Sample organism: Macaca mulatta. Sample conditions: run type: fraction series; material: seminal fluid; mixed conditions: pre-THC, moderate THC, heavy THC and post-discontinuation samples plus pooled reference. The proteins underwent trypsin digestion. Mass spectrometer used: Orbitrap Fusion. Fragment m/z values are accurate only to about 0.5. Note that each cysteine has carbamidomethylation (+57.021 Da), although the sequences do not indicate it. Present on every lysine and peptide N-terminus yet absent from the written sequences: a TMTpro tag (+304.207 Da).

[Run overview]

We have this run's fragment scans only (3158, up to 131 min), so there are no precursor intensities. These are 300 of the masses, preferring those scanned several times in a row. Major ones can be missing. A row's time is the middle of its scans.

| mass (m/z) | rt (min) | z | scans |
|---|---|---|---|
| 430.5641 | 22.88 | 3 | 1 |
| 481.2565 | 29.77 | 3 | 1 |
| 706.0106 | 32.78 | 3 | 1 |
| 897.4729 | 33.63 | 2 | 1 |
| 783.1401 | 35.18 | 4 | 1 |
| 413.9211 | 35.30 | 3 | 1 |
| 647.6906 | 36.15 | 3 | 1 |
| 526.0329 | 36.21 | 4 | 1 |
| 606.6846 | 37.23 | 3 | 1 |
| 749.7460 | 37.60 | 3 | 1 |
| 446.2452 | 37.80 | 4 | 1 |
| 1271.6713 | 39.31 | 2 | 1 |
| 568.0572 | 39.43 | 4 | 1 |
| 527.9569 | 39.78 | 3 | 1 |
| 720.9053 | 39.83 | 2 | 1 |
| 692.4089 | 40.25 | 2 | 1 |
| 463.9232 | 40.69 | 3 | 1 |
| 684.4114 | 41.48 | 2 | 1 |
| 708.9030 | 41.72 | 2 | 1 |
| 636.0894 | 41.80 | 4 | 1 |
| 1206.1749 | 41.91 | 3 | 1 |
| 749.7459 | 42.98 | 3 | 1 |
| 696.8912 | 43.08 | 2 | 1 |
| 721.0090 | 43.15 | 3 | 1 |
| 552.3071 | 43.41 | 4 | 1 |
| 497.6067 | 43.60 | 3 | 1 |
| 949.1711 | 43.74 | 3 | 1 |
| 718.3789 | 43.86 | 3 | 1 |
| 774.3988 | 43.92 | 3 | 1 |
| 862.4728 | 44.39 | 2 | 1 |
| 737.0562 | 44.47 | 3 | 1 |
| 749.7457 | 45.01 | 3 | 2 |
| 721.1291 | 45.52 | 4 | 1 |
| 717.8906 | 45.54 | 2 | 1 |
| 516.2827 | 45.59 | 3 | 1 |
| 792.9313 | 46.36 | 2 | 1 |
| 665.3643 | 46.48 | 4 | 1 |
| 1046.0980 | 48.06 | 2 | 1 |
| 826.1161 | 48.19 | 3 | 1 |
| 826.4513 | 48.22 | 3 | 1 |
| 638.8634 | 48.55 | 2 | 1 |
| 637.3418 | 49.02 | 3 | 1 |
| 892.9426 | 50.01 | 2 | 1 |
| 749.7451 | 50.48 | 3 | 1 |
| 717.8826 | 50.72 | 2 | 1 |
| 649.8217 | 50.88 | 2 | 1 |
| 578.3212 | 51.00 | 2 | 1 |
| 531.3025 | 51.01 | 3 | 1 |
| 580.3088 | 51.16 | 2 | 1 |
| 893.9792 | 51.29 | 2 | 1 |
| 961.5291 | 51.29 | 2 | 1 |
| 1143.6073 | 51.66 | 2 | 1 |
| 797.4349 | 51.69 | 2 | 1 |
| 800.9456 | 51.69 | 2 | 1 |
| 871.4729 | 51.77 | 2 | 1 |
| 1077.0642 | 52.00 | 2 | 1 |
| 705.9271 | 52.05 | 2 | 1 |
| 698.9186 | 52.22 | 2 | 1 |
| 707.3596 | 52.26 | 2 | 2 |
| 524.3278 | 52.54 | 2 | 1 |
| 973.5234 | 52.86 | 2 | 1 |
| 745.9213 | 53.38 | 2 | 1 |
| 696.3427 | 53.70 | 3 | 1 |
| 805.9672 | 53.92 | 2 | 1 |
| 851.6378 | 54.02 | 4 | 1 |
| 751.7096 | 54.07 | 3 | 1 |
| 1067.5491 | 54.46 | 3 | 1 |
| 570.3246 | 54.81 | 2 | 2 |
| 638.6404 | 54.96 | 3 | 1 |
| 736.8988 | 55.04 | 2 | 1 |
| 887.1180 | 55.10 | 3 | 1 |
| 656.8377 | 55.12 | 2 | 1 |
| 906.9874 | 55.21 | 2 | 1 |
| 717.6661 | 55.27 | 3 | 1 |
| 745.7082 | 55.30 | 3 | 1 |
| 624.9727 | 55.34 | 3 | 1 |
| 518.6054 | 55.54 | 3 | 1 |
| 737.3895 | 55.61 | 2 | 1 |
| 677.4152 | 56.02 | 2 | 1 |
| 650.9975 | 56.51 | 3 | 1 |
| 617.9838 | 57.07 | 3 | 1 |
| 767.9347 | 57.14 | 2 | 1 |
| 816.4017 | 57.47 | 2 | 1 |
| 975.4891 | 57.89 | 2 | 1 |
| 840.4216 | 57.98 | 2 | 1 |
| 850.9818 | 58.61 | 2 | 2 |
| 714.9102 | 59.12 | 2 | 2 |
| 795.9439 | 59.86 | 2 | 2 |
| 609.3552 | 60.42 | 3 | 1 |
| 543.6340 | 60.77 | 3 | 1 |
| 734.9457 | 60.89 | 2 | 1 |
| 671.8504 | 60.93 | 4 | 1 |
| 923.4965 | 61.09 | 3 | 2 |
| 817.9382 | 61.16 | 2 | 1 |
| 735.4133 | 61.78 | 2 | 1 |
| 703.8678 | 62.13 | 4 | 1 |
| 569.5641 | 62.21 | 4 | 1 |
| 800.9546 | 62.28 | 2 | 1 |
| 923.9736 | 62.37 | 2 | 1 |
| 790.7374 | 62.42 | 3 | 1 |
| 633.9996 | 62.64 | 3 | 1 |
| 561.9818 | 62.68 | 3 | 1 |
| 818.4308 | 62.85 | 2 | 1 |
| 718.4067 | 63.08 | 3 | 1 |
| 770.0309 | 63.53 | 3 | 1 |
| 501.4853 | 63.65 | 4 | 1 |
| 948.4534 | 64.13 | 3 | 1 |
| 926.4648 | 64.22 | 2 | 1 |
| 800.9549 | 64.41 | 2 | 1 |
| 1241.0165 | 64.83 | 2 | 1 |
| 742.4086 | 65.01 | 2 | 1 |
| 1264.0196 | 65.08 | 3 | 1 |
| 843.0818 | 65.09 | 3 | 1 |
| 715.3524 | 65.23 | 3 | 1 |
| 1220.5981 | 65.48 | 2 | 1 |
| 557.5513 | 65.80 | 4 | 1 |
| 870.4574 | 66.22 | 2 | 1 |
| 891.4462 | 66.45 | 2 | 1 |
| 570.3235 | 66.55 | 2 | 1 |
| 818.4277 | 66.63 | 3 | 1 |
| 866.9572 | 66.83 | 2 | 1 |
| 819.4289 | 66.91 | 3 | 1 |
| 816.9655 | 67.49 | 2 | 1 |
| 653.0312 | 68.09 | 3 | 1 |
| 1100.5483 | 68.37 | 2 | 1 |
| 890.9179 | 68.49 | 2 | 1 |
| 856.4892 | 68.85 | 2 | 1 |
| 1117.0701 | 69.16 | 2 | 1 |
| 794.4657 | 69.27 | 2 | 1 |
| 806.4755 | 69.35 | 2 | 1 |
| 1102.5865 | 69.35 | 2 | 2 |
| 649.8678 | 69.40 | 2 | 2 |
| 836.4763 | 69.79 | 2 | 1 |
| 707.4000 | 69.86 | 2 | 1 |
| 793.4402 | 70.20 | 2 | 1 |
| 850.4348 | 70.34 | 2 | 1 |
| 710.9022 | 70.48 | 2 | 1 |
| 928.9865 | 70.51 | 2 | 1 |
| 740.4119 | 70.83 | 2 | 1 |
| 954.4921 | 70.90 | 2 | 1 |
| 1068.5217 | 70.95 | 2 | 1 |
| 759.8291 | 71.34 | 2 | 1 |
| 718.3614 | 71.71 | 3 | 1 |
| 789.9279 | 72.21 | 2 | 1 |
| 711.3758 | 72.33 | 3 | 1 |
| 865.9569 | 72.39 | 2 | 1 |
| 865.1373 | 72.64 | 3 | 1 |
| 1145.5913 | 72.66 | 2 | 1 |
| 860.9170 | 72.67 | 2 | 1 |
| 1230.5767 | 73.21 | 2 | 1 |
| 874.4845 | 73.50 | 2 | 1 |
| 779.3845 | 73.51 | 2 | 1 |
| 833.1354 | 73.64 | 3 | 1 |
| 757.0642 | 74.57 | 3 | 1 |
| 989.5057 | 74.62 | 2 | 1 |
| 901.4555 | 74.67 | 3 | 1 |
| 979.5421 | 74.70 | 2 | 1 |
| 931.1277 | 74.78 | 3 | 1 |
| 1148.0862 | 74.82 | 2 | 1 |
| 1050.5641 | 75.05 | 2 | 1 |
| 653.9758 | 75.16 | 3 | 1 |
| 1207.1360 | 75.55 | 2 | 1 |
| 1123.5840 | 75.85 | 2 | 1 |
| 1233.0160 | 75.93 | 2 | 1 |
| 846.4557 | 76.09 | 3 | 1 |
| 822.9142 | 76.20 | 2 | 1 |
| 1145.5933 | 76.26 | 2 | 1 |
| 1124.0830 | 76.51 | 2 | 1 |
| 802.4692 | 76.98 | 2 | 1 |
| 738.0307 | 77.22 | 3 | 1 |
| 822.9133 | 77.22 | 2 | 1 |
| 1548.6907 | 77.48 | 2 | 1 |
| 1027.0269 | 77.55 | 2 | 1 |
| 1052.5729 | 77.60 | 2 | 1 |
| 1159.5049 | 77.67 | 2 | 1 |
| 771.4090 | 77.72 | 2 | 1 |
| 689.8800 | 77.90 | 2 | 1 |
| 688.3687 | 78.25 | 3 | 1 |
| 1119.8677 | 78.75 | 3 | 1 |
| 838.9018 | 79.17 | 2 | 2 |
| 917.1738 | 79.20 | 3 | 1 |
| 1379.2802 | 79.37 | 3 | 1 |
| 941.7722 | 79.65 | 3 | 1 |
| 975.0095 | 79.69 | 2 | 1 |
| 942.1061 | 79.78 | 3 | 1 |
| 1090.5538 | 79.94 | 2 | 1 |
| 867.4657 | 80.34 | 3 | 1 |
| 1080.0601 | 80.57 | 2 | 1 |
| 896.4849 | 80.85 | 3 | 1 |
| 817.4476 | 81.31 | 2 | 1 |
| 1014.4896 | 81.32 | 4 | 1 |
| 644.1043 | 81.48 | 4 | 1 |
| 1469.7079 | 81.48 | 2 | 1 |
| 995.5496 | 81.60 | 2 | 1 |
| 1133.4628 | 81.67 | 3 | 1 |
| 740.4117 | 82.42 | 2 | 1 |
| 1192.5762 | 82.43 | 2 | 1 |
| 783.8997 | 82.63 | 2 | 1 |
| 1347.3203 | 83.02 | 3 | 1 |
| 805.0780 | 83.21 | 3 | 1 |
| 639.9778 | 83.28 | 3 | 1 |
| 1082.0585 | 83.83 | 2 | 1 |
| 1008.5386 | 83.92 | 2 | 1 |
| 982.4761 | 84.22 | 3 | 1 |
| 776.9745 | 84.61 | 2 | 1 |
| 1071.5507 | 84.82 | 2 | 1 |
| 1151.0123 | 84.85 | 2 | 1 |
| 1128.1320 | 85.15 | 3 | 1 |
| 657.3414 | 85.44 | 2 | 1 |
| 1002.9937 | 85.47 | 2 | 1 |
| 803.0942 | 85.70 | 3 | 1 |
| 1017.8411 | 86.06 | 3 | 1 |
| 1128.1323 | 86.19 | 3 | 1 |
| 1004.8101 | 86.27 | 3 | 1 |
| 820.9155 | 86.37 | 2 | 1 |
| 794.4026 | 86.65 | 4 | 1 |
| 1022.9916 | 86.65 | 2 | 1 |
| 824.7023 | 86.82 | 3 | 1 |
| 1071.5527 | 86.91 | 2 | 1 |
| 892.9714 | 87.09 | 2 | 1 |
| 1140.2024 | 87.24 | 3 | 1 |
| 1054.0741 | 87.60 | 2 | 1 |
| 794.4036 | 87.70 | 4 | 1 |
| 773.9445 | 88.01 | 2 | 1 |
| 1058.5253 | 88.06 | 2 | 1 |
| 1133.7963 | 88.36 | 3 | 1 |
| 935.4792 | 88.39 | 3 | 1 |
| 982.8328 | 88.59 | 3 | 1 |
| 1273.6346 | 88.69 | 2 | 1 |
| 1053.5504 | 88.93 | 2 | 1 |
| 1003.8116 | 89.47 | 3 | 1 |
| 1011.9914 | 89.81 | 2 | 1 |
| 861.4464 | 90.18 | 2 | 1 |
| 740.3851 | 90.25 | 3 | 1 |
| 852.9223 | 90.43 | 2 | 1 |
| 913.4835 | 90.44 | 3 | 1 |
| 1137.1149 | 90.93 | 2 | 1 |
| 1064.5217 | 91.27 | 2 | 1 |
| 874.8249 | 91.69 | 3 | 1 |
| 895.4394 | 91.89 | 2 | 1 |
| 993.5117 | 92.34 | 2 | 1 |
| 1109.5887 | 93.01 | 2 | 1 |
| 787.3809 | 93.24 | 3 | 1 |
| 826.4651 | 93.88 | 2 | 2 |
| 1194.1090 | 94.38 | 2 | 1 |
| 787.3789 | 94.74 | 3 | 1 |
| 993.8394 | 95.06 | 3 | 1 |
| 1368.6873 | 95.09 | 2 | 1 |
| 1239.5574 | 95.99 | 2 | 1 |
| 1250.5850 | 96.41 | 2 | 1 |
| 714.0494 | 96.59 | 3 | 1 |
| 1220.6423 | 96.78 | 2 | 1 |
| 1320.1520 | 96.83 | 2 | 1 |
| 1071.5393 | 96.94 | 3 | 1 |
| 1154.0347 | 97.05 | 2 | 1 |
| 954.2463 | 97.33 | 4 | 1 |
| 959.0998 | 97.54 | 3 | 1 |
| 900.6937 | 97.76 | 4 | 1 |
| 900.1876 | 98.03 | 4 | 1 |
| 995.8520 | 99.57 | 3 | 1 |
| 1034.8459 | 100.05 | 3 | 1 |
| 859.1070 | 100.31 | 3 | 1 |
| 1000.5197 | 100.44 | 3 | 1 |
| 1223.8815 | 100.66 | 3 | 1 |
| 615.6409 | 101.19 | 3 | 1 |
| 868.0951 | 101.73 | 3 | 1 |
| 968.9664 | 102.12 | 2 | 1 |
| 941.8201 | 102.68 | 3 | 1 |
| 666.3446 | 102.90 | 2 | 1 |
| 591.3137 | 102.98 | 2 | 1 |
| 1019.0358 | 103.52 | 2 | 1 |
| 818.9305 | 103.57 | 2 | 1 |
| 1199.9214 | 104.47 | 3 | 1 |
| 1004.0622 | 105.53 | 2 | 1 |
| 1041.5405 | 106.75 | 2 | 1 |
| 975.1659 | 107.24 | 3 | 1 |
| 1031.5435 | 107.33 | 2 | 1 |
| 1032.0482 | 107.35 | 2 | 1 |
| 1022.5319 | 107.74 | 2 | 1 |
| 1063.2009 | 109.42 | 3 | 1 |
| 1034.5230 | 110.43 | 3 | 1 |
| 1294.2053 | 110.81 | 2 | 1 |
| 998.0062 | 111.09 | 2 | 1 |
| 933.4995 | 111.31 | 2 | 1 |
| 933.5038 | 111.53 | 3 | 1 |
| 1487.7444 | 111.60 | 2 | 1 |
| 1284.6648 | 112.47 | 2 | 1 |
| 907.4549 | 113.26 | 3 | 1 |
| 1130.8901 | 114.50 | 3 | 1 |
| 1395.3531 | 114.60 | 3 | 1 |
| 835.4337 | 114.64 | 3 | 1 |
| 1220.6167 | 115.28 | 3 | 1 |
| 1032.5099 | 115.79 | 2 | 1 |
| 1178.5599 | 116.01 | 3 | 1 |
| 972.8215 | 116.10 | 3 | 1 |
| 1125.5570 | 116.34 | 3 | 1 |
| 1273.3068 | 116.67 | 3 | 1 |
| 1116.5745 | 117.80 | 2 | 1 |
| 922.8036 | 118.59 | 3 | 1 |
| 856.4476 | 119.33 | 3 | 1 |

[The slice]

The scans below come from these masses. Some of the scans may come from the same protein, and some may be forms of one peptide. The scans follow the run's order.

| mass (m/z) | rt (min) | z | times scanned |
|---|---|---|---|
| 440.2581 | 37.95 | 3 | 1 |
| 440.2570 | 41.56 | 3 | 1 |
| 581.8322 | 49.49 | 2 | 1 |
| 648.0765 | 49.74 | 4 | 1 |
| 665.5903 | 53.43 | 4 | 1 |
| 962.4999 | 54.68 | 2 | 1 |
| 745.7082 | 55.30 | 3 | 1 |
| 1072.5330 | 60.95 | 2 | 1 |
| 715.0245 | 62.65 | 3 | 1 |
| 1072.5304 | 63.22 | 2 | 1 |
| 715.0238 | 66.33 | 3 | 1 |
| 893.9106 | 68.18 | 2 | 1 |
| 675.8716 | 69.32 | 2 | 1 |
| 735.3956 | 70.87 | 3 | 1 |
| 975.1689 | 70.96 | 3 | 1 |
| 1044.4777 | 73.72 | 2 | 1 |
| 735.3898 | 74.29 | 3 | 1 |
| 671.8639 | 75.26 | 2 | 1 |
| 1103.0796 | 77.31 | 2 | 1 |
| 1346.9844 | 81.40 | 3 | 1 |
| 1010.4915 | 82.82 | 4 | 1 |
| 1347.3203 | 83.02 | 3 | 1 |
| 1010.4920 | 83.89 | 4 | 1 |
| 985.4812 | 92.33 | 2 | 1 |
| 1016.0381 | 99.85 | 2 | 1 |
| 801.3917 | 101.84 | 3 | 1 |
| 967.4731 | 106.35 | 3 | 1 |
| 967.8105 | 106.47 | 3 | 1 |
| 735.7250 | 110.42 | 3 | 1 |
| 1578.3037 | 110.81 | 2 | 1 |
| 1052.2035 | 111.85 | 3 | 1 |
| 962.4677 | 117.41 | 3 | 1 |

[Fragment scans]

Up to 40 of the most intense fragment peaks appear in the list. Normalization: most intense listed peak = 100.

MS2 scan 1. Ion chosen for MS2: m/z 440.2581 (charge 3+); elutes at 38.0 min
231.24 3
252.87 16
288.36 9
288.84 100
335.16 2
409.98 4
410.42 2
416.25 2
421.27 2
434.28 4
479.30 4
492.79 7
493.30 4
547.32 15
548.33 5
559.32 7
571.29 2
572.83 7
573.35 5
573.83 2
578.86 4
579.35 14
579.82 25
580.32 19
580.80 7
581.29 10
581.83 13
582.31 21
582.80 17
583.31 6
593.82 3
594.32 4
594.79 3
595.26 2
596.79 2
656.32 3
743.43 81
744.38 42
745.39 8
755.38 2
Proposed sequence: RDPVLVCR 99%
Protein: Protein-glutamine gamma-glutamyltransferase 4 (TGM4, A0A5F8AHV0)
Annotation:
- b(2)++, 288.84
- y(2)+, 335.16
- y(3)-H2O+, 416.25
- b(6)++, 492.79
- y(4)+, 547.32
- b(2)-NH3+, 559.32
- b(7)++, 572.83
- y(6)+, 743.43
- y(6)+ isotope, 744.38
- b(4)-NH3+, 755.38

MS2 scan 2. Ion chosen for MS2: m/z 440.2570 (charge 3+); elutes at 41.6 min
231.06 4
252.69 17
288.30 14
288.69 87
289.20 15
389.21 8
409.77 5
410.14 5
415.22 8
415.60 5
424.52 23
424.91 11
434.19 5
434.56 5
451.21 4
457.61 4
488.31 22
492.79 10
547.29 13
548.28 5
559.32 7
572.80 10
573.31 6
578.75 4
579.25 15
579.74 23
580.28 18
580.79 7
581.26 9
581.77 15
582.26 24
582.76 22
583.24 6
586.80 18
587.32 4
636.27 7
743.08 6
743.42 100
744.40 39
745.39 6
The same precursor as scan 1, but 4 min later. Shared peaks include that scan's b(2)++, b(6)++, b(7)++, y(4)+ and y(6)+.
Proposed sequence: RDPVLVCR 99%
Protein: Protein-glutamine gamma-glutamyltransferase 4 (TGM4, A0A5F8AHV0)
Annotation:
- b(2)++, 288.69
- y(3)+, 434.19
- b(6)++, 492.79
- y(4)+, 547.29
- b(2)-NH3+, 559.32
- b(7)++, 572.80
- y(6)+, 743.42
- y(6)+ isotope, 744.40

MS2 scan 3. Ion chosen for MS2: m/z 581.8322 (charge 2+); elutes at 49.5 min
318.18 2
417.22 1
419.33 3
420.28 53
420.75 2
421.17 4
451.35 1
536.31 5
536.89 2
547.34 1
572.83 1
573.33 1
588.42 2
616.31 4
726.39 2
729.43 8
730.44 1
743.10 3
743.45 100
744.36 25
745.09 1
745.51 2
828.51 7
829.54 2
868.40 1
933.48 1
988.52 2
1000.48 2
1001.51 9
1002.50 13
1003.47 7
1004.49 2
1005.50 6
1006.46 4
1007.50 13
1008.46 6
Proposed sequence: DPVLVCR 99%
Protein: Protein-glutamine gamma-glutamyltransferase 4 (TGM4, A0A5F8AHV0)
Annotation:
- b(1)+, 420.28
- b(3)+, 616.31
- b(4)+, 729.43
- b(4)+ isotope, 730.44
- y(6)+, 743.45
- y(6)+ isotope, 744.36
- b(5)+, 828.51
- b(5)+ isotope, 829.54
- b(6)+, 988.52

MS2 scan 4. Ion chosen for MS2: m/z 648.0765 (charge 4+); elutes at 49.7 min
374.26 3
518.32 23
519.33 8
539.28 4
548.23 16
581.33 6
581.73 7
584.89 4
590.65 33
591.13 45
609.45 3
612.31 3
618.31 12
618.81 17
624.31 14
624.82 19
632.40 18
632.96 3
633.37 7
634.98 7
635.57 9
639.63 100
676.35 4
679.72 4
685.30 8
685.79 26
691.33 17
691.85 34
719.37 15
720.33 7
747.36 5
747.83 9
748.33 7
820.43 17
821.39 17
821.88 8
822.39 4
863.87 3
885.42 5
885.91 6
Proposed sequence: QENAVSHHTGEFQTSNPVFR 99%
Protein: Protein-glutamine gamma-glutamyltransferase 4 (TGM4, A0A5F8AHV0)
Annotation:
- y(4)+, 518.32
- y(4)+ isotope, 519.33
- b(12)+++ or y(9)++, 548.23
- b(13)+++, 590.65
- y(5)+, 632.40
- b(3)+, 676.35
- y(12)++, 691.85
- y(6)+, 719.37
- y(6)+ isotope, 720.33
- b(4)+, 747.36
- b(11)++, 747.83
- y(7)+, 820.43
- b(12)++, 821.39
- b(13)++, 885.42

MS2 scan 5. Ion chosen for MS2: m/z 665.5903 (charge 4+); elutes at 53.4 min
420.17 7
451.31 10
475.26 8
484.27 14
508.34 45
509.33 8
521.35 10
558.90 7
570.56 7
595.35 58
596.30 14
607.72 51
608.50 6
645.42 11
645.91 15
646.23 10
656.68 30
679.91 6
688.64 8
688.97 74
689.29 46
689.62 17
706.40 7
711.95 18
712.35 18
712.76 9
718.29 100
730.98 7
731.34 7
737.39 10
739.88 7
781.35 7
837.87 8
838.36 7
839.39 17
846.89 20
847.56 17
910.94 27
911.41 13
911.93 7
Proposed sequence: TPSDHHNWQATLQN[+0.9840]ESGK 60% / TPSDHHNWQATLQ[+0.9840]NESGK 15%
Localization is not certain.
Protein: Protein-glutamine gamma-glutamyltransferase 4 (TGM4, A0A5F8AHV0), if the peptide is right
Annotation, assuming the first:
- y(5)++, 420.17
- y(1)+, 451.31
- a(2)+, 475.26
- y(6)++, 484.27
- y(2)+, 508.34
- y(2)+ isotope, 509.33
- y(3)+, 595.35
- y(3)+ isotope, 596.30
- b(13)+++, 607.72
- b(15)+++, 688.97
- y(4)-H2O+, 706.40
- b(16)+++, 718.29
- b(17)+++, 737.39
- b(10)++, 739.88
- b(11)-H2O++, 781.35
- b(12)-H2O++, 837.87
- y(5)+, 839.39
- b(12)++, 846.89
- b(13)++, 910.94

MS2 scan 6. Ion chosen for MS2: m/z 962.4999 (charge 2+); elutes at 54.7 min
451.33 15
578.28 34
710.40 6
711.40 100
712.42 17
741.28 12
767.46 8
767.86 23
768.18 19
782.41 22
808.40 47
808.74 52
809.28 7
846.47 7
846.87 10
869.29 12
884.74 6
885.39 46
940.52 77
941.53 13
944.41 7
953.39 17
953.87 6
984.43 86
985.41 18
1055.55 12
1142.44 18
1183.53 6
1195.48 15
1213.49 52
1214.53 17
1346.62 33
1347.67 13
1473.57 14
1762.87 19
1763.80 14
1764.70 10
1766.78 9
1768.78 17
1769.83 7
Proposed sequence: TGDYQDGTAPYK 99%
Protein: Protein-glutamine gamma-glutamyltransferase 4 (TGM4, A0A5F8AHV0)
Annotation:
- y(1)+, 451.33
- b(3)+, 578.28
- y(3)+, 711.40
- y(3)+ isotope, 712.42
- b(4)+, 741.28
- y(4)+, 782.41
- b(5)+, 869.29
- y(6)+, 940.52
- y(6)+ isotope, 941.53
- prec-H2O++, 953.39
- b(6)+, 984.43
- b(6)+ isotope, 985.41
- y(7)+, 1055.55
- b(8)+, 1142.44
- y(8)+, 1183.53
- b(9)-H2O+, 1195.48
- b(9)+, 1213.49
- b(9)+ isotope, 1214.53
- y(9)+, 1346.62
- y(9)+ isotope, 1347.67
- b(11)+, 1473.57

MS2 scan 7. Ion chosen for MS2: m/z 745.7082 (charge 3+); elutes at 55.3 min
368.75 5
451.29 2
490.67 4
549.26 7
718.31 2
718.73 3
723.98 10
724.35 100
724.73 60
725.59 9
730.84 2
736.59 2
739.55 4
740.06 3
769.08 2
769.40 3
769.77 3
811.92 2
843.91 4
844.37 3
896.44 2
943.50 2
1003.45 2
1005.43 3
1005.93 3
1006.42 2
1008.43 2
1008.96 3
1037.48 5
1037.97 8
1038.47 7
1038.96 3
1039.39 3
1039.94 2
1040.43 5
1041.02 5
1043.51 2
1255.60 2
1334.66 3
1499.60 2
Proposed sequence: EDTVFM[+15.9949]PDEDERK 90%
Protein: Protein-glutamine gamma-glutamyltransferase 4 (TGM4, A0A5F8AHV0)
Annotation:
- y(3)++, 368.75
- y(1)+, 451.29
- b(2)+, 549.26
- y(3)+, 736.59
- y(11)++, 843.91
- b(5)+, 896.44
- b(6)+, 1043.51
- b(8)+, 1255.60
- b(10)+, 1499.60

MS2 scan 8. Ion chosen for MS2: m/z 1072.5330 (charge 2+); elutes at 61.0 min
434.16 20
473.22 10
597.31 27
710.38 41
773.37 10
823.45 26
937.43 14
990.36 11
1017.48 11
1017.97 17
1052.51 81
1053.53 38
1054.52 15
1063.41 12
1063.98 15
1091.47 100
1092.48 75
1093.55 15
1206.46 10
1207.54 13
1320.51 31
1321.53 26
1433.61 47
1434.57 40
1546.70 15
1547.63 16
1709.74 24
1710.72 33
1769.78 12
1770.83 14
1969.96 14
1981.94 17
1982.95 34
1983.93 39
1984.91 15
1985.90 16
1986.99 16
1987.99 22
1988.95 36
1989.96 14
Proposed sequence: EYILNDTGCHYVGAAR picked at isotope +1 99%
Protein: Protein-glutamine gamma-glutamyltransferase 4 (TGM4, A0A5F8AHV0)
Annotation:
- b(1)+, 434.16
- y(5)+, 473.22
- b(2)+, 597.31
- b(3)+, 710.38
- y(7)+, 773.37
- b(4)+, 823.45
- b(5)+, 937.43
- y(9)+, 990.36
- b(6)+, 1052.51
- b(6)+ isotope, 1053.53
- prec-NH3++, 1063.98
- y(10)+, 1091.47
- y(10)+ isotope, 1092.48
- y(11)+, 1206.46
- y(12)+, 1320.51
- y(12)+ isotope, 1321.53
- y(13)+, 1433.61
- y(13)+ isotope, 1434.57
- y(14)+, 1546.70
- y(14)+ isotope, 1547.63
- y(15)+, 1709.74
- b(12)+, 1769.78
- b(12)+ isotope, 1770.83

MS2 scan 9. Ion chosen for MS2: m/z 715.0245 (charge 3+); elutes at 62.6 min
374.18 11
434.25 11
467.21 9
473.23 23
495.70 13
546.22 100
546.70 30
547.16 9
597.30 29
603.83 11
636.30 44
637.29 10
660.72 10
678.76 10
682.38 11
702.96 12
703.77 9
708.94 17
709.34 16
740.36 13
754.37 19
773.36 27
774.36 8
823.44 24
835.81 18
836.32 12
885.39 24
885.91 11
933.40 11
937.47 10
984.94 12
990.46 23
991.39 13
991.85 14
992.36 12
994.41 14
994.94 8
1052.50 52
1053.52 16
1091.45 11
Proposed sequence: EYILNDTGCHYVGAAR 99%
Protein: Protein-glutamine gamma-glutamyltransferase 4 (TGM4, A0A5F8AHV0)
Annotation:
- y(4)+, 374.18
- b(1)+, 434.25
- y(8)++, 467.21
- y(5)+, 473.23
- y(9)++, 495.70
- y(10)++, 546.22
- b(2)+, 597.30
- y(11)++, 603.83
- y(6)+, 636.30
- y(6)+ isotope, 637.29
- y(12)++, 660.72
- a(3)+, 682.38
- b(10)++, 754.37
- y(7)+, 773.36
- y(7)+ isotope, 774.36
- b(4)+, 823.44
- b(11)++, 835.81
- b(12)++, 885.39
- y(8)+, 933.40
- b(5)+, 937.47
- b(15)++, 984.94
- y(9)+, 990.46
- y(9)+ isotope, 991.39
- b(6)+, 1052.50
- b(6)+ isotope, 1053.52
- y(10)+, 1091.45

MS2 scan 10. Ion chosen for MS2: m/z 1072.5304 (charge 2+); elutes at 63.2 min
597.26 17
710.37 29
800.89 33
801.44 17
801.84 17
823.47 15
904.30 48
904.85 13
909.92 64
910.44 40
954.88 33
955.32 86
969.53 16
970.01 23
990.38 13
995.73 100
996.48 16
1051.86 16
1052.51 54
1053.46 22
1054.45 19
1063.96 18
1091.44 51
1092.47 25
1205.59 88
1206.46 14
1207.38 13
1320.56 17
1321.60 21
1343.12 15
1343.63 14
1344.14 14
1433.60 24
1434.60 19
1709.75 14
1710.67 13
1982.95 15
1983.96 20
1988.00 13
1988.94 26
Proposed sequence: EYILNDTGCHYVGAAR picked at isotope +1 90%
Protein: Protein-glutamine gamma-glutamyltransferase 4 (TGM4, A0A5F8AHV0)
Annotation:
- b(2)+, 597.26
- b(3)+, 710.37
- b(4)+, 823.47
- y(9)+, 990.38
- b(6)+, 1052.51
- b(6)+ isotope, 1053.46
- prec-NH3++, 1063.96
- y(10)+, 1091.44
- y(10)+ isotope, 1092.47
- y(11)+, 1206.46
- y(11)+ isotope, 1207.38
- y(12)+, 1320.56
- y(13)+, 1433.60
- y(13)+ isotope, 1434.60
- y(15)+, 1709.75
- y(15)+ isotope, 1710.67

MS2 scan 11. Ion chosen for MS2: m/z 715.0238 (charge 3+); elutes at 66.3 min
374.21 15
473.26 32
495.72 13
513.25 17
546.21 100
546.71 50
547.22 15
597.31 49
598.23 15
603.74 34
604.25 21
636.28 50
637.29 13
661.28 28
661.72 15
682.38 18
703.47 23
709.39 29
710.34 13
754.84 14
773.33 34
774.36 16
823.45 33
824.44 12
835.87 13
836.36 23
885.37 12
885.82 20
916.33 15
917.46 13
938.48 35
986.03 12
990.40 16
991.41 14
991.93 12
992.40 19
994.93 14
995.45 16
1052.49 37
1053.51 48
Same precursor as scan 9, but 4 min later. Recurring here: scan 9's y(4)+, y(5)+, y(6)+, y(7)+, y(9)+, y(9)++, y(10)++ and y(11)++.
Proposed sequence: EYILNDTGCHYVGAAR 99%
Protein: Protein-glutamine gamma-glutamyltransferase 4 (TGM4, A0A5F8AHV0)
Annotation:
- y(4)+, 374.21
- y(5)+, 473.26
- y(9)++, 495.72
- y(10)++, 546.21
- b(2)+, 597.31
- b(2)+ isotope, 598.23
- y(11)++, 603.74
- y(6)+, 636.28
- y(6)+ isotope, 637.29
- y(12)++, 661.28
- a(3)+, 682.38
- b(10)++, 754.84
- y(7)+, 773.33
- y(7)+ isotope, 774.36
- b(4)+, 823.45
- b(4)+ isotope, 824.44
- b(11)++, 836.36
- b(12)++, 885.37
- y(8)-NH3+, 916.33
- y(9)+, 990.40
- b(6)+, 1052.49

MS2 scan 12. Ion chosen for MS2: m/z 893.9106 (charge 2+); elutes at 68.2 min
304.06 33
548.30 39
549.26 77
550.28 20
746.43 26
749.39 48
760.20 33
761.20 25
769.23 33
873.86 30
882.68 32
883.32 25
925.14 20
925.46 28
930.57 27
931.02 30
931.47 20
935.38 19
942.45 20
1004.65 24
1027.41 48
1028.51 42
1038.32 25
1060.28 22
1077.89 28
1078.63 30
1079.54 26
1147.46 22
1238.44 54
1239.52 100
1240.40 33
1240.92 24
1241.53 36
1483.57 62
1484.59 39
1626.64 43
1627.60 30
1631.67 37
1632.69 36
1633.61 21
Proposed sequence: EDTVFMPDEDER 90%
Protein: Protein-glutamine gamma-glutamyltransferase 4 (TGM4, A0A5F8AHV0)
Annotation:
- y(2)+, 304.06
- y(4)+, 548.30
- b(2)+, 549.26
- b(2)+ isotope, 550.28
- b(4)+, 749.39
- y(6)+, 760.20
- b(6)+, 1027.41
- y(8)+, 1038.32
- y(10)+, 1238.44
- b(8)+, 1239.52
- b(8)+ isotope, 1240.40
- b(10)+, 1483.57
- b(10)+ isotope, 1484.59

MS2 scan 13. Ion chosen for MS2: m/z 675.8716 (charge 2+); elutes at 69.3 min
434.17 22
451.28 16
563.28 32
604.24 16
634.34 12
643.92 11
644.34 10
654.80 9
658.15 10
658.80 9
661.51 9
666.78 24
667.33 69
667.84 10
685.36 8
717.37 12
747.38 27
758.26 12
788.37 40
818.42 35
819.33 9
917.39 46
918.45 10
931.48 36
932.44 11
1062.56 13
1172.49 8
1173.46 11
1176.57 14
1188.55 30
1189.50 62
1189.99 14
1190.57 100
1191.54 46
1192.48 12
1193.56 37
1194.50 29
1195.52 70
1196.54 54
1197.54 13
Proposed sequence: EEALALMNR 99%
Protein: Pantetheinase (EGK_15340, G7MQC4)
Annotation:
- b(1)+, 434.17
- b(2)+, 563.28
- y(5)+, 604.24
- b(3)+, 634.34
- prec-H2O++, 666.78
- y(6)+, 717.37
- b(4)+, 747.38
- y(7)+, 788.37
- b(5)+, 818.42
- b(5)+ isotope, 819.33
- y(8)+, 917.39
- y(8)+ isotope, 918.45
- b(6)+, 931.48
- b(6)+ isotope, 932.44
- b(7)+, 1062.56
- b(8)+, 1176.57

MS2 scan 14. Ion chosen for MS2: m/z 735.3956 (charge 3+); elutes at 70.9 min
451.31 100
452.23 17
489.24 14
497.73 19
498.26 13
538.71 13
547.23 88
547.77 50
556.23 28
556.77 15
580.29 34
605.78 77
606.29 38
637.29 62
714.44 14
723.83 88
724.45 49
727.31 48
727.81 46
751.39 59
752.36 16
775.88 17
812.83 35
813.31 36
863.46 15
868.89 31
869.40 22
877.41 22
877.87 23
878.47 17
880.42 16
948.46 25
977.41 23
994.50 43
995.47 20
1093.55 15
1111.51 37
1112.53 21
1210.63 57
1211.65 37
Proposed sequence: NLTVDTYVNENGEK 99%
Protein: Protein-glutamine gamma-glutamyltransferase 4 (TGM4, A0A5F8AHV0)
Annotation:
- y(1)+, 451.31
- y(1)+ isotope, 452.23
- y(6)++, 497.73
- y(7)-NH3++ or y(7)-H2O++, 538.71
- y(7)++, 547.23
- b(7)++, 556.23
- y(2)+, 580.29
- b(8)++, 605.78
- y(3)+, 637.29
- b(4)-H2O+, 714.44
- b(10)++, 727.31
- y(4)+, 751.39
- y(4)+ isotope, 752.36
- b(11)-H2O++ or b(11)-NH3++, 775.88
- b(12)++, 813.31
- y(5)-NH3+, 863.46
- b(13)++, 877.87
- y(5)+, 880.42
- b(6)+, 948.46
- y(6)-NH3+, 977.41
- y(6)+, 994.50
- y(6)+ isotope, 995.47
- y(7)+, 1093.55
- b(7)+, 1111.51
- b(7)+ isotope, 1112.53
- b(8)+, 1210.63
- b(8)+ isotope, 1211.65

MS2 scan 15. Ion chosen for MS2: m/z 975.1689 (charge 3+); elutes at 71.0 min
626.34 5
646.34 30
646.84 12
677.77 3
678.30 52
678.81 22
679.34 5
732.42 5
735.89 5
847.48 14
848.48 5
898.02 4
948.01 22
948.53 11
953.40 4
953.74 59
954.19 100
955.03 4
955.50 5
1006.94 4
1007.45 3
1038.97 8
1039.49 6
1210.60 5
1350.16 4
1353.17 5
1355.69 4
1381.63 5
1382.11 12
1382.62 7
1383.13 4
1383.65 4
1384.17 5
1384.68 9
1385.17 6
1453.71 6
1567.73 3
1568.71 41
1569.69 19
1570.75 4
Proposed sequence: NLTVDTYVNEN[+0.9840]GEKITNM[+15.9949]SR 85%
Protein: Protein-glutamine gamma-glutamyltransferase 4 (TGM4, A0A5F8AHV0)
Annotation:
- y(9)++, 678.30
- b(4)+, 732.42
- y(10)++, 735.89
- b(5)+, 847.48
- y(13)-H2O++, 898.02
- b(6)+, 948.53
- y(15)++, 1038.97
- b(8)+, 1210.60
- y(9)+, 1355.69
- b(10)+, 1453.71
- b(11)+, 1568.71
- b(11)+ isotope, 1569.69

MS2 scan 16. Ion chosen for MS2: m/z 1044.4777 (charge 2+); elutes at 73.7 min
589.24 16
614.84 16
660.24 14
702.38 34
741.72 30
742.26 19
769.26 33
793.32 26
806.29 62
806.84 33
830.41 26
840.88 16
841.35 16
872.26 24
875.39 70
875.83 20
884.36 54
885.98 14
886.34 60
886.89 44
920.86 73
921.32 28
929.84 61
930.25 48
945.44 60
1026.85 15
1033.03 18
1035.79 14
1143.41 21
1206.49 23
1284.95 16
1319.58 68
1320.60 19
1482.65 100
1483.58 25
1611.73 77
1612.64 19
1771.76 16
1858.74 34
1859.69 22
Proposed sequence: unassigned

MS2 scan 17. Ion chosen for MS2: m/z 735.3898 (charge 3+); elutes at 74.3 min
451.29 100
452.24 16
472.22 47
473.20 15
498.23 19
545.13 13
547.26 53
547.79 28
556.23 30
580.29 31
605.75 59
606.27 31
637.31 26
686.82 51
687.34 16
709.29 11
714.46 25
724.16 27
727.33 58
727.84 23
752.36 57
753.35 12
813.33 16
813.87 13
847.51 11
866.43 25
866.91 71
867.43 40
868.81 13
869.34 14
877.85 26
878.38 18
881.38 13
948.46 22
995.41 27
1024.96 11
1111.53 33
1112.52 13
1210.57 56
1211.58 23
The same precursor as scan 14, but 3 min later. Recurring here: that scan's b(8)++, b(10)++, b(12)++, b(13)++, y(1)+, y(2)+, y(3)+ and y(7)++.
Proposed sequence: NLTVDTYVNENGEK 90%
Protein: Protein-glutamine gamma-glutamyltransferase 4 (TGM4, A0A5F8AHV0)
Annotation:
- y(1)+, 451.29
- y(1)+ isotope, 452.24
- y(7)++, 547.26
- b(7)++, 556.23
- y(2)+, 580.29
- b(8)++, 605.75
- y(3)+, 637.31
- b(4)-H2O+, 714.46
- b(10)++, 727.33
- b(12)++, 813.33
- b(5)+, 847.51
- b(13)++, 877.85
- b(6)+, 948.46
- b(7)+, 1111.53
- b(7)+ isotope, 1112.52
- b(8)+, 1210.57
- b(8)+ isotope, 1211.58

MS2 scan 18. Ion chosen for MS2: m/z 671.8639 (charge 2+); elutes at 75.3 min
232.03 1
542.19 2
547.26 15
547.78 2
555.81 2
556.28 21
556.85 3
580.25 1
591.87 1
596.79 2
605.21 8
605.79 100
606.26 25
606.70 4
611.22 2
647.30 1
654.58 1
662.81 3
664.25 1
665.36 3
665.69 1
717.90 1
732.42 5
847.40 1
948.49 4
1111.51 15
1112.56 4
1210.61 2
Against scan 17, the neutral mass is about 861.43 Da lighter. Recurring here: that scan's b(5)+, b(6)+, b(7)+ and b(8)+.
Proposed sequence: NLTVDTYVN 90%
Protein: Protein-glutamine gamma-glutamyltransferase 4 (TGM4, A0A5F8AHV0)
Annotation:
- y(2)+, 232.03
- a(3)+, 605.21
- y(5)+, 611.22
- prec-H2O++, 662.81
- b(4)+, 732.42
- b(5)+, 847.40
- b(6)+, 948.49
- b(7)+, 1111.51
- b(7)+ isotope, 1112.56
- b(8)+, 1210.61

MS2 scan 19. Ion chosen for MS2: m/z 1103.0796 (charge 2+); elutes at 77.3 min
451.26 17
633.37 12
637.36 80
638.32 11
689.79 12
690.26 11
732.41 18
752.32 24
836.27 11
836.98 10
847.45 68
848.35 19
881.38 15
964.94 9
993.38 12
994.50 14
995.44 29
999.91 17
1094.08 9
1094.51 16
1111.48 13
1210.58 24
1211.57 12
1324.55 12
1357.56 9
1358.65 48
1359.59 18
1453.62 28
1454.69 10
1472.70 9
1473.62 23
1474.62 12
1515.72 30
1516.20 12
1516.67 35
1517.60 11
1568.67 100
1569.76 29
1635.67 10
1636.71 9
Compared with scan 14, this peptide measures about 0.98 Da heavier. The peaks in common include that scan's b(7)+, b(8)+, y(1)+ and y(3)+.
Proposed sequence: NLTVDTYVNEN[+0.9840]GEK 98%
Protein: Protein-glutamine gamma-glutamyltransferase 4 (TGM4, A0A5F8AHV0)
Annotation:
- y(1)+, 451.26
- b(3)+, 633.37
- y(3)+, 637.36
- y(3)+ isotope, 638.32
- b(4)+, 732.41
- y(4)+, 752.32
- b(5)+, 847.45
- b(5)+ isotope, 848.35
- y(5)+, 881.38
- y(6)+, 995.44
- prec-H2O++, 1094.08
- b(7)+, 1111.48
- b(8)+, 1210.58
- b(8)+ isotope, 1211.57
- b(9)+, 1324.55
- y(9)+, 1358.65
- y(9)+ isotope, 1359.59
- b(10)+, 1453.62
- b(10)+ isotope, 1454.69
- y(10)+, 1473.62
- y(10)+ isotope, 1474.62
- b(11)+, 1568.67
- b(11)+ isotope, 1569.76

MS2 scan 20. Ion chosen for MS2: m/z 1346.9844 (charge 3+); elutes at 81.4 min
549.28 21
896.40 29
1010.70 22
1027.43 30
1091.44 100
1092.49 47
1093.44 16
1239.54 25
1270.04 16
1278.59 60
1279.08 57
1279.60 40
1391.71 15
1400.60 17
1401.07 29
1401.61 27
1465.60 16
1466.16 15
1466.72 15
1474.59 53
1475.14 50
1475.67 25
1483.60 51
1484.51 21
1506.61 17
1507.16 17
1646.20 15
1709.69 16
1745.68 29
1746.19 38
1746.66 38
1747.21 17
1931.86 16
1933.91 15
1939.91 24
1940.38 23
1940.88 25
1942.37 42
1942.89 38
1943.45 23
Compared with scan 12, this peptide measures about 2252.12 Da heavier. Shared peaks include that scan's b(2)+, b(6)+, b(8)+ and b(10)+.
Proposed sequence: EDTVFMPDEDERKEYILNDTGCHYVGAAR 90%
Protein: Protein-glutamine gamma-glutamyltransferase 4 (TGM4, A0A5F8AHV0)
Annotation:
- b(2)+, 549.28
- b(5)+, 896.40
- b(6)+, 1027.43
- y(10)+, 1091.44
- y(10)+ isotope, 1092.49
- b(8)+, 1239.54
- y(19)-NH3++ or y(19)-H2O++, 1270.04
- y(19)++, 1278.59
- y(21)-H2O++, 1391.71
- y(21)++, 1401.07
- b(10)-H2O+, 1465.60
- b(19)-NH3++ or b(19)-H2O++, 1466.16
- b(19)++, 1474.59
- b(10)+, 1483.60
- b(10)+ isotope, 1484.51
- y(23)++, 1507.16
- y(25)++, 1646.20
- y(15)+, 1709.69
- y(27)++, 1746.19

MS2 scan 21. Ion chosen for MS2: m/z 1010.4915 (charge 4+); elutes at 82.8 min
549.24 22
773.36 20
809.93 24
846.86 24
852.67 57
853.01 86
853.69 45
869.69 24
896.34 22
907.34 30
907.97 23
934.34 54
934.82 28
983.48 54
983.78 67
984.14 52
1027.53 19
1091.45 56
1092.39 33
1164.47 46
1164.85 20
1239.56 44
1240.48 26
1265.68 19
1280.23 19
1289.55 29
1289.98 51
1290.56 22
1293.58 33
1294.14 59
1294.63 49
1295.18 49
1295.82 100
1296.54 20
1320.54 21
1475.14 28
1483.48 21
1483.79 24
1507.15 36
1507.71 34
The same neutral mass as scan 20, in a different charge state. The peaks in common include that scan's b(2)+, b(5)+, b(6)+, b(8)+, b(10)+, y(10)+ and y(23)++.
Proposed sequence: EDTVFMPDEDERKEYILNDTGCHYVGAAR 90%
Protein: Protein-glutamine gamma-glutamyltransferase 4 (TGM4, A0A5F8AHV0)
Annotation:
- b(2)+, 549.24
- y(7)+, 773.36
- y(18)+++, 809.93
- y(19)+++, 853.01
- b(16)+++, 869.69
- b(5)+, 896.34
- b(17)+++, 907.34
- y(21)+++, 934.34
- b(19)+++, 983.78
- b(6)+, 1027.53
- y(10)+, 1091.45
- y(10)+ isotope, 1092.39
- y(27)+++, 1164.47
- b(8)+, 1239.56
- b(8)+ isotope, 1240.48
- b(27)+++, 1265.68
- y(12)+, 1320.54
- b(19)++, 1475.14
- b(10)+, 1483.79
- y(23)++, 1507.15

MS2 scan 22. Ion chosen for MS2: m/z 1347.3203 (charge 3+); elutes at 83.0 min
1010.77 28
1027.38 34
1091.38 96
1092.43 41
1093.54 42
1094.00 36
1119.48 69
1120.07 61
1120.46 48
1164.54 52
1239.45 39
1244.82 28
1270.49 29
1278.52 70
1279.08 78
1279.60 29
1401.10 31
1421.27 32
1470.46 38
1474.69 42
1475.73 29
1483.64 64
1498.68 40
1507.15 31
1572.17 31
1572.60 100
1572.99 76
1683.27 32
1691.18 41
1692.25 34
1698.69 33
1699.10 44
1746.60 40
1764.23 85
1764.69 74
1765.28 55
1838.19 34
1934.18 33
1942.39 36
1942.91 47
Proposed sequence: EDTVFMPDEDERKEYILNDTGCHYVGAAR picked at isotope +1 60%
Protein: Protein-glutamine gamma-glutamyltransferase 4 (TGM4, A0A5F8AHV0), if the peptide is right
Annotation:
- b(6)+, 1027.38
- y(10)+, 1091.38
- y(10)+ isotope, 1092.43
- b(8)+, 1239.45
- y(19)-NH3++, 1270.49
- y(19)++, 1279.08
- y(21)++, 1401.10
- b(19)++, 1474.69
- b(10)+, 1483.64
- y(23)++, 1507.15
- y(24)++, 1572.60

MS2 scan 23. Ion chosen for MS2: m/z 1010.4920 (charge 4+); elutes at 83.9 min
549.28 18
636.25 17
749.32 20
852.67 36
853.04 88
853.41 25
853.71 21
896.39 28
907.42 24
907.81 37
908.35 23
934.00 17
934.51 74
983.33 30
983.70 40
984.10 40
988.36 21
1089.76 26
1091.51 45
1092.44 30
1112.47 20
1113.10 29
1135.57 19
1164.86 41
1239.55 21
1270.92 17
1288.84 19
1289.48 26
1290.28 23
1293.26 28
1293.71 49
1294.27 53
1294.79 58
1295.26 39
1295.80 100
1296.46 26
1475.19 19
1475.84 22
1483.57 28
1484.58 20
The same precursor as scan 21. Shared peaks include that scan's b(8)+, b(10)+, b(17)+++, b(19)++, b(19)+++, y(10)+, y(19)+++ and y(21)+++.
Proposed sequence: EDTVFMPDEDERKEYILNDTGCHYVGAAR 90%
Protein: Protein-glutamine gamma-glutamyltransferase 4 (TGM4, A0A5F8AHV0)
Annotation:
- b(2)+, 549.28
- y(6)+, 636.25
- b(4)+, 749.32
- y(19)+++, 853.04
- b(5)+, 896.39
- b(17)+++, 907.42
- y(21)+++, 934.51
- b(19)+++, 983.70
- b(22)+++, 1089.76
- y(10)+, 1091.51
- y(10)+ isotope, 1092.44
- b(8)+, 1239.55
- b(16)-H2O++, 1294.79
- b(19)++, 1475.19
- b(10)+, 1483.57
- b(10)+ isotope, 1484.58

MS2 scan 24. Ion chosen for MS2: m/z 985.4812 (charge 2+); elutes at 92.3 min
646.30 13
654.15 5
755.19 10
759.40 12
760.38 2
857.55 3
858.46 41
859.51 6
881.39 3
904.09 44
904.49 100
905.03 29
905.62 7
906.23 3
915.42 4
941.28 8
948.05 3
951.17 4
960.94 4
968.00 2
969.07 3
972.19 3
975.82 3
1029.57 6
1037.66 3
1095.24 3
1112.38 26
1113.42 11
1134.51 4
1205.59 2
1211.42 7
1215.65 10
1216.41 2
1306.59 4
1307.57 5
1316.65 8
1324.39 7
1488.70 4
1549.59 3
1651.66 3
Proposed sequence: GQGVLVGNWTGDYQDG 99%
Protein: Protein-glutamine gamma-glutamyltransferase 4 (TGM4, A0A5F8AHV0)
Annotation:
- b(4)+, 646.30
- y(6)+, 654.15
- y(7)+, 755.19
- b(5)+, 759.40
- b(5)+ isotope, 760.38
- b(6)+, 858.46
- b(6)+ isotope, 859.51
- b(7)+, 915.42
- y(8)+, 941.28
- b(8)+, 1029.57
- y(10)-NH3+, 1095.24
- y(10)+, 1112.38
- y(10)+ isotope, 1113.42
- y(11)+, 1211.42
- b(9)+, 1215.65
- y(12)-H2O+, 1306.59
- y(12)-NH3+, 1307.57
- b(10)+, 1316.65
- y(12)+, 1324.39
- b(12)+, 1488.70
- b(13)+, 1651.66

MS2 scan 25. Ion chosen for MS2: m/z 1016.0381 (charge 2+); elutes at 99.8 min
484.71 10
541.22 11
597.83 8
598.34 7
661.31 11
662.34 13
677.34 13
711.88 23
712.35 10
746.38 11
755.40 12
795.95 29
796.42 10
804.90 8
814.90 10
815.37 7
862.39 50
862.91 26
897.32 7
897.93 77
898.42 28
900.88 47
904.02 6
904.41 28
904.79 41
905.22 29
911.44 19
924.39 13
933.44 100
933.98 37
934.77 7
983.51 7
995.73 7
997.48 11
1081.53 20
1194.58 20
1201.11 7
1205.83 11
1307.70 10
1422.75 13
Proposed sequence: EVGSPHGIILDSVDAAF 99%
Protein: Hemopexin (EGK_06541, G7NE15)
Annotation:
- b(8)++, 541.22
- b(9)++, 597.83
- b(4)+, 677.34
- b(11)++, 711.88
- a(5)+, 746.38
- b(12)++, 755.40
- b(13)++, 804.90
- b(14)++, 862.39
- b(15)++, 897.93
- b(6)+, 911.44
- b(16)++, 933.44
- b(8)+, 1081.53
- b(9)+, 1194.58
- b(10)+, 1307.70
- b(11)+, 1422.75

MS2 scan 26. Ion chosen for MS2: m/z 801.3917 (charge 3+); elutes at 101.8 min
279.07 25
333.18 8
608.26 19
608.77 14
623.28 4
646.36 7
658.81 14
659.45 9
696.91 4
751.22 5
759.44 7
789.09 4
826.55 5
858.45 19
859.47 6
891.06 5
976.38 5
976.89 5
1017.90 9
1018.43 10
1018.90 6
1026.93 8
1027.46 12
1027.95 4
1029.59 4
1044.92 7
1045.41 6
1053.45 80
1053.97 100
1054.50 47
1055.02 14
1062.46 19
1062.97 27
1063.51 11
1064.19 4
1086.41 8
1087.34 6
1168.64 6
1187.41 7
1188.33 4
Compared with scan 24, the neutral mass is about 432.21 Da heavier. Shared peaks include scan 24's b(4)+, b(5)+, b(6)+ and b(8)+. Moved by the same mass: that scan's y(6)+ to 1086.41 (y(10)+ here), y(7)+ to 1187.41 (y(11)+ here).
Proposed sequence: GQGVLVGNWTGDYQDGTAPY 90%
Protein: Protein-glutamine gamma-glutamyltransferase 4 (TGM4, A0A5F8AHV0)
Annotation:
- y(2)+, 279.07
- b(9)++, 608.26
- y(6)+, 623.28
- b(4)+, 646.36
- b(10)++, 658.81
- y(7)+, 751.22
- b(5)+, 759.44
- b(13)++, 826.55
- b(6)+, 858.45
- b(6)+ isotope, 859.47
- b(16)++, 976.89
- b(17)-H2O++, 1017.90
- b(17)++, 1027.46
- b(8)+, 1029.59
- b(18)-H2O++, 1053.97
- b(18)++, 1062.97
- y(10)+, 1086.41
- y(10)+ isotope, 1087.34
- y(11)+, 1187.41
- y(11)+ isotope, 1188.33

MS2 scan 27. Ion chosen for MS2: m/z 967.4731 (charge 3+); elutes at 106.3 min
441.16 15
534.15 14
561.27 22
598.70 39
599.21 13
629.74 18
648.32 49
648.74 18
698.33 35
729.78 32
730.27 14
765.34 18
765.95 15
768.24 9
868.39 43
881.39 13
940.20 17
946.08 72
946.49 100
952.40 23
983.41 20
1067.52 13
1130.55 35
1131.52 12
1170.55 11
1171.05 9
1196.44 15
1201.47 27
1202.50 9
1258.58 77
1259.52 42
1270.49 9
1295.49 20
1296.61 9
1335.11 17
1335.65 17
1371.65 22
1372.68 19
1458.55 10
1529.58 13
Proposed sequence: M[+15.9949]SDNLADEVYALGAFDGLHTVEGR 99%
Protein: Pantetheinase (EGK_15340, G7MQC4)
Annotation:
- b(5)++, 441.16
- b(7)++, 534.15
- y(5)+, 561.27
- b(8)++, 598.70
- y(12)++, 629.74
- b(9)++, 648.32
- y(6)+, 698.33
- b(10)++, 729.78
- b(11)++, 765.34
- b(4)+, 768.24
- y(8)+, 868.39
- b(5)+, 881.39
- b(6)+, 952.40
- y(9)+, 983.41
- b(7)+ or y(20)++, 1067.52
- y(10)+, 1130.55
- y(10)+ isotope, 1131.52
- b(19)++, 1170.55
- b(8)+, 1196.44
- y(11)+, 1201.47
- y(11)+ isotope, 1202.50
- y(12)+, 1258.58
- y(12)+ isotope, 1259.52
- b(21)++, 1270.49
- b(9)+, 1295.49
- b(9)+ isotope, 1296.61
- b(22)++, 1335.11
- y(13)+, 1371.65
- y(13)+ isotope, 1372.68
- b(10)+, 1458.55
- b(11)+, 1529.58

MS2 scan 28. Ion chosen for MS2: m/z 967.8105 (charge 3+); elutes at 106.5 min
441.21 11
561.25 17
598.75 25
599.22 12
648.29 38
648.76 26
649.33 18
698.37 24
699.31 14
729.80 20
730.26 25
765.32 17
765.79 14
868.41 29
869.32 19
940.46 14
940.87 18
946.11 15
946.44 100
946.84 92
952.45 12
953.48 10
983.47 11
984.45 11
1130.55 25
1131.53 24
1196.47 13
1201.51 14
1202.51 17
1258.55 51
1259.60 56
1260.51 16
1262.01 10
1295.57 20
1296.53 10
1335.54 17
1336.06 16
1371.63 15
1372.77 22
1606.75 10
Proposed sequence: M[+15.9949]SDNLADEVYALGAFDGLHTVEGR picked at isotope +1 99%
Protein: Pantetheinase (EGK_15340, G7MQC4)
Annotation:
- b(5)++, 441.21
- y(5)+, 561.25
- b(8)++, 598.75
- b(9)++, 648.29
- y(6)+, 698.37
- y(6)+ isotope, 699.31
- b(10)++, 729.80
- b(11)++, 765.32
- y(8)+, 868.41
- y(8)+ isotope, 869.32
- b(6)+, 952.45
- y(9)+, 983.47
- y(10)+, 1130.55
- b(8)+, 1196.47
- y(11)+, 1201.51
- y(12)+, 1258.55
- b(21)-NH3++ or b(21)-H2O++, 1262.01
- b(9)+, 1295.57
- b(9)+ isotope, 1296.53
- b(22)++, 1335.54
- y(13)+, 1371.63

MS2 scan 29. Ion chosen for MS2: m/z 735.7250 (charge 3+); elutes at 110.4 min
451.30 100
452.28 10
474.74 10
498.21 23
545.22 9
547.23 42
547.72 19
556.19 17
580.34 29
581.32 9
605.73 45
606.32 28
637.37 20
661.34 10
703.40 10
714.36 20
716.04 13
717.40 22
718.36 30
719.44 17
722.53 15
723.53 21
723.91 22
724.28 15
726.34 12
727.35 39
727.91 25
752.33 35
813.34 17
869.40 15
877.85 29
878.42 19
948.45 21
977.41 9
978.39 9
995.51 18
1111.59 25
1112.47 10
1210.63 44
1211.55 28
The same neutral mass as scan 19, at another charge, but 33 min later. Recurring here: that scan's b(7)+, b(8)+, y(1)+, y(3)+, y(4)+ and y(6)+.
Proposed sequence: NLTVDTYVNEN[+0.9840]GEK 98%
Protein: Protein-glutamine gamma-glutamyltransferase 4 (TGM4, A0A5F8AHV0)
Annotation:
- y(1)+, 451.30
- y(1)+ isotope, 452.28
- y(6)++, 498.21
- y(7)++, 547.72
- b(7)++, 556.19
- y(2)+, 580.34
- y(2)+ isotope, 581.32
- b(8)++, 605.73
- y(3)+, 637.37
- b(4)-H2O+, 714.36
- b(10)-H2O++, 718.36
- b(10)++, 727.35
- y(4)+, 752.33
- b(12)++, 813.34
- b(13)++, 877.85
- b(6)+, 948.45
- y(6)+, 995.51
- b(7)+, 1111.59
- b(7)+ isotope, 1112.47
- b(8)+, 1210.63
- b(8)+ isotope, 1211.55

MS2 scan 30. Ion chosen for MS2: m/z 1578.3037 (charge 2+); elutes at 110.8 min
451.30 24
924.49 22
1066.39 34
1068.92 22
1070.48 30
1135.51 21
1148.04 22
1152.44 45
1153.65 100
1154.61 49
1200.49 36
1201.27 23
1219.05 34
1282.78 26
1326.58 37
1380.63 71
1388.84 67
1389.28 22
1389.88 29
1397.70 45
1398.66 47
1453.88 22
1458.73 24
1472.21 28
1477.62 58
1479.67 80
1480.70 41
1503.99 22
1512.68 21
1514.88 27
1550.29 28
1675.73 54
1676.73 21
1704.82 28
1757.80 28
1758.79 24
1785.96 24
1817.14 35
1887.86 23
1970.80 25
Proposed sequence: LVEYDIDEVVYDEDSPYQNIK picked at isotope +1 90%
Protein: Spermine synthase (SMS, H9FYS7)
Annotation:
- y(1)+, 451.30
- b(5)+, 924.49
- y(6)+, 1066.39
- y(7)-H2O+ or b(7)-NH3+, 1135.51
- b(7)+, 1152.44
- y(7)+, 1153.65
- y(7)+ isotope, 1154.61
- b(9)+, 1380.63
- y(9)+, 1397.70
- y(9)+ isotope, 1398.66
- b(10)+, 1479.67
- b(10)+ isotope, 1480.70
- y(10)+, 1512.68
- y(11)+, 1675.73
- y(11)+ isotope, 1676.73
- b(12)+, 1757.80
- b(12)+ isotope, 1758.79

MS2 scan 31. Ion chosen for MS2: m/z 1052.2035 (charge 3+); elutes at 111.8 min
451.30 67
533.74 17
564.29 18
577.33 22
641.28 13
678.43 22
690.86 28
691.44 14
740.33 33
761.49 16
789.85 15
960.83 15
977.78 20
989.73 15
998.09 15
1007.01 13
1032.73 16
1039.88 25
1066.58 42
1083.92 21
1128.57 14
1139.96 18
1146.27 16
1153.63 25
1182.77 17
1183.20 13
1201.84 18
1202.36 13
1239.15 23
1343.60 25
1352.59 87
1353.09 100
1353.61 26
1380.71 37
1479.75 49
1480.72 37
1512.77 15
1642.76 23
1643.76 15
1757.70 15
Proposed sequence: LVEYDIDEVVYDEDSPYQNIK 90%
Protein: Spermine synthase (SMS, H9FYS7)
Annotation:
- y(1)+, 451.30
- y(6)++, 533.74
- y(2)+, 564.29
- b(8)++, 641.28
- y(3)+, 678.43
- b(10)++, 740.33
- y(6)+, 1066.58
- y(7)+, 1153.63
- b(18)++, 1239.15
- b(20)-H2O++, 1343.60
- b(20)++, 1353.09
- b(9)+, 1380.71
- b(10)+, 1479.75
- b(10)+ isotope, 1480.72
- y(10)+, 1512.77
- b(11)+, 1642.76
- b(11)+ isotope, 1643.76

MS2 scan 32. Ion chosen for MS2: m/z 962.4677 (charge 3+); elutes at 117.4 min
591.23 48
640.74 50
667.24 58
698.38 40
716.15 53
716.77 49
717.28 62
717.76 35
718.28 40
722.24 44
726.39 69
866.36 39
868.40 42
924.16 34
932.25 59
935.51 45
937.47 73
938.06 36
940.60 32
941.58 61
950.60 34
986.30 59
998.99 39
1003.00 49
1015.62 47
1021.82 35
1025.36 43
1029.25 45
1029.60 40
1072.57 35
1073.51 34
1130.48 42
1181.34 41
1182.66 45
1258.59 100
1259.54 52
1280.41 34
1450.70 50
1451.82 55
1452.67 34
Compared with scan 27, this peptide measures about 15.02 Da lighter. The peaks in common include scan 27's y(6)+, y(8)+, y(10)+ and y(12)+. Shifted by that mass: scan 27's b(5)+ to 866.36, b(6)+ to 937.47.
Proposed sequence: MSDN[+0.9840]LADEVYALGAFDGLHTVEGR 80%
Protein: Pantetheinase (EGK_15340, G7MQC4), if the peptide is right
Annotation:
- y(6)+, 698.38
- y(14)++ or b(10)++, 722.24
- b(5)+, 866.36
- y(8)+, 868.40
- b(6)+, 937.47
- y(10)+, 1130.48
- y(12)+, 1258.59
- y(12)+ isotope, 1259.54

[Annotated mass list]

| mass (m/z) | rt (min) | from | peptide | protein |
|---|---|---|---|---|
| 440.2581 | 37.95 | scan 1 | RDPVLVCR | TGM4 |
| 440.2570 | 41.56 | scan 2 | RDPVLVCR | TGM4 |
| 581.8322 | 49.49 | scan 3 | DPVLVCR | TGM4 |
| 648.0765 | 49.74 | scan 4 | QENAVSHHTGEFQTSNPVFR | TGM4 |
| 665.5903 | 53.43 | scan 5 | TPSDHHNWQATLQN[+0.9840]ESGK (uncertain) | TGM4, if the peptide is right |
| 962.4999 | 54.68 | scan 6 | TGDYQDGTAPYK | TGM4 |
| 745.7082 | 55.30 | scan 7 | EDTVFM[+15.9949]PDEDERK | TGM4 |
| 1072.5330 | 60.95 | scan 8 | EYILNDTGCHYVGAAR picked at isotope +1 | TGM4 |
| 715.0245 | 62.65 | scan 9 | EYILNDTGCHYVGAAR | TGM4 |
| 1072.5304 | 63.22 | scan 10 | EYILNDTGCHYVGAAR picked at isotope +1 | TGM4 |
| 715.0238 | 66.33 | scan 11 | EYILNDTGCHYVGAAR | TGM4 |
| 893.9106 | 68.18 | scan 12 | EDTVFMPDEDER | TGM4 |
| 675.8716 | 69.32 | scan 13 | EEALALMNR | Pantetheinase (G7MQC4) |
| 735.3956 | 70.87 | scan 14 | NLTVDTYVNENGEK | TGM4 |
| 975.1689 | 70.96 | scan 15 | NLTVDTYVNEN[+0.9840]GEKITNM[+15.9949]SR | TGM4 |
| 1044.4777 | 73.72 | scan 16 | unknown | - |
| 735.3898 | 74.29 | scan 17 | NLTVDTYVNENGEK | TGM4 |
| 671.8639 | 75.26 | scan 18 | NLTVDTYVN | TGM4 |
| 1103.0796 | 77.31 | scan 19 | NLTVDTYVNEN[+0.9840]GEK | TGM4 |
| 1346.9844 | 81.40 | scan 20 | EDTVFMPDEDERKEYILNDTGCHYVGAAR | TGM4 |
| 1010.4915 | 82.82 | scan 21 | EDTVFMPDEDERKEYILNDTGCHYVGAAR | TGM4 |
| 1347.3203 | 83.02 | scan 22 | EDTVFMPDEDERKEYILNDTGCHYVGAAR picked at isotope +1 (uncertain) | TGM4, if the peptide is right |
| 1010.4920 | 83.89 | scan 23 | EDTVFMPDEDERKEYILNDTGCHYVGAAR | TGM4 |
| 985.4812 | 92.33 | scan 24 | GQGVLVGNWTGDYQDG | TGM4 |
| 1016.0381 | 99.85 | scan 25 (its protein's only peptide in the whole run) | EVGSPHGIILDSVDAAF | Hemopexin (G7NE15) (rests on one peptide) |
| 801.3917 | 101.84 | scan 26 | GQGVLVGNWTGDYQDGTAPY | TGM4 |
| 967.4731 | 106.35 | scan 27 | M[+15.9949]SDNLADEVYALGAFDGLHTVEGR | Pantetheinase (G7MQC4) |
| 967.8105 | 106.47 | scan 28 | M[+15.9949]SDNLADEVYALGAFDGLHTVEGR picked at isotope +1 | Pantetheinase (G7MQC4) |
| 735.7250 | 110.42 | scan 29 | NLTVDTYVNEN[+0.9840]GEK | TGM4 |
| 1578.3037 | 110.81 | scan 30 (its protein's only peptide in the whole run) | LVEYDIDEVVYDEDSPYQNIK picked at isotope +1 | SMS (rests on one peptide) |
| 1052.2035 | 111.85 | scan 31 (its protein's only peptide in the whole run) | LVEYDIDEVVYDEDSPYQNIK | SMS (rests on one peptide) |
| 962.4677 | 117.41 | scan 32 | MSDN[+0.9840]LADEVYALGAFDGLHTVEGR (uncertain) | Pantetheinase (G7MQC4), if the peptide is right |

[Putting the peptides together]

- Scans 1, 2, 3, 4, 6, 7, 8, 9, 10, 11, 12, 14, 15, 17, 18, 19, 20, 21, 23, 24, 26 and 29: 13 peptides of Protein-glutamine gamma-glutamyltransferase 4 (TGM4, A0A5F8AHV0). These scans cover residues 18-37, 144-172, 207-214, 225-245 and 301-320 of its 684 residues. Scans 5 and 22 may belong here too.
- Scans 13, 27 and 28: 2 peptides of Pantetheinase (EGK_15340, G7MQC4). These scans cover residues 47-55 and 369-392 of its 513 residues. Scan 32 may belong here too.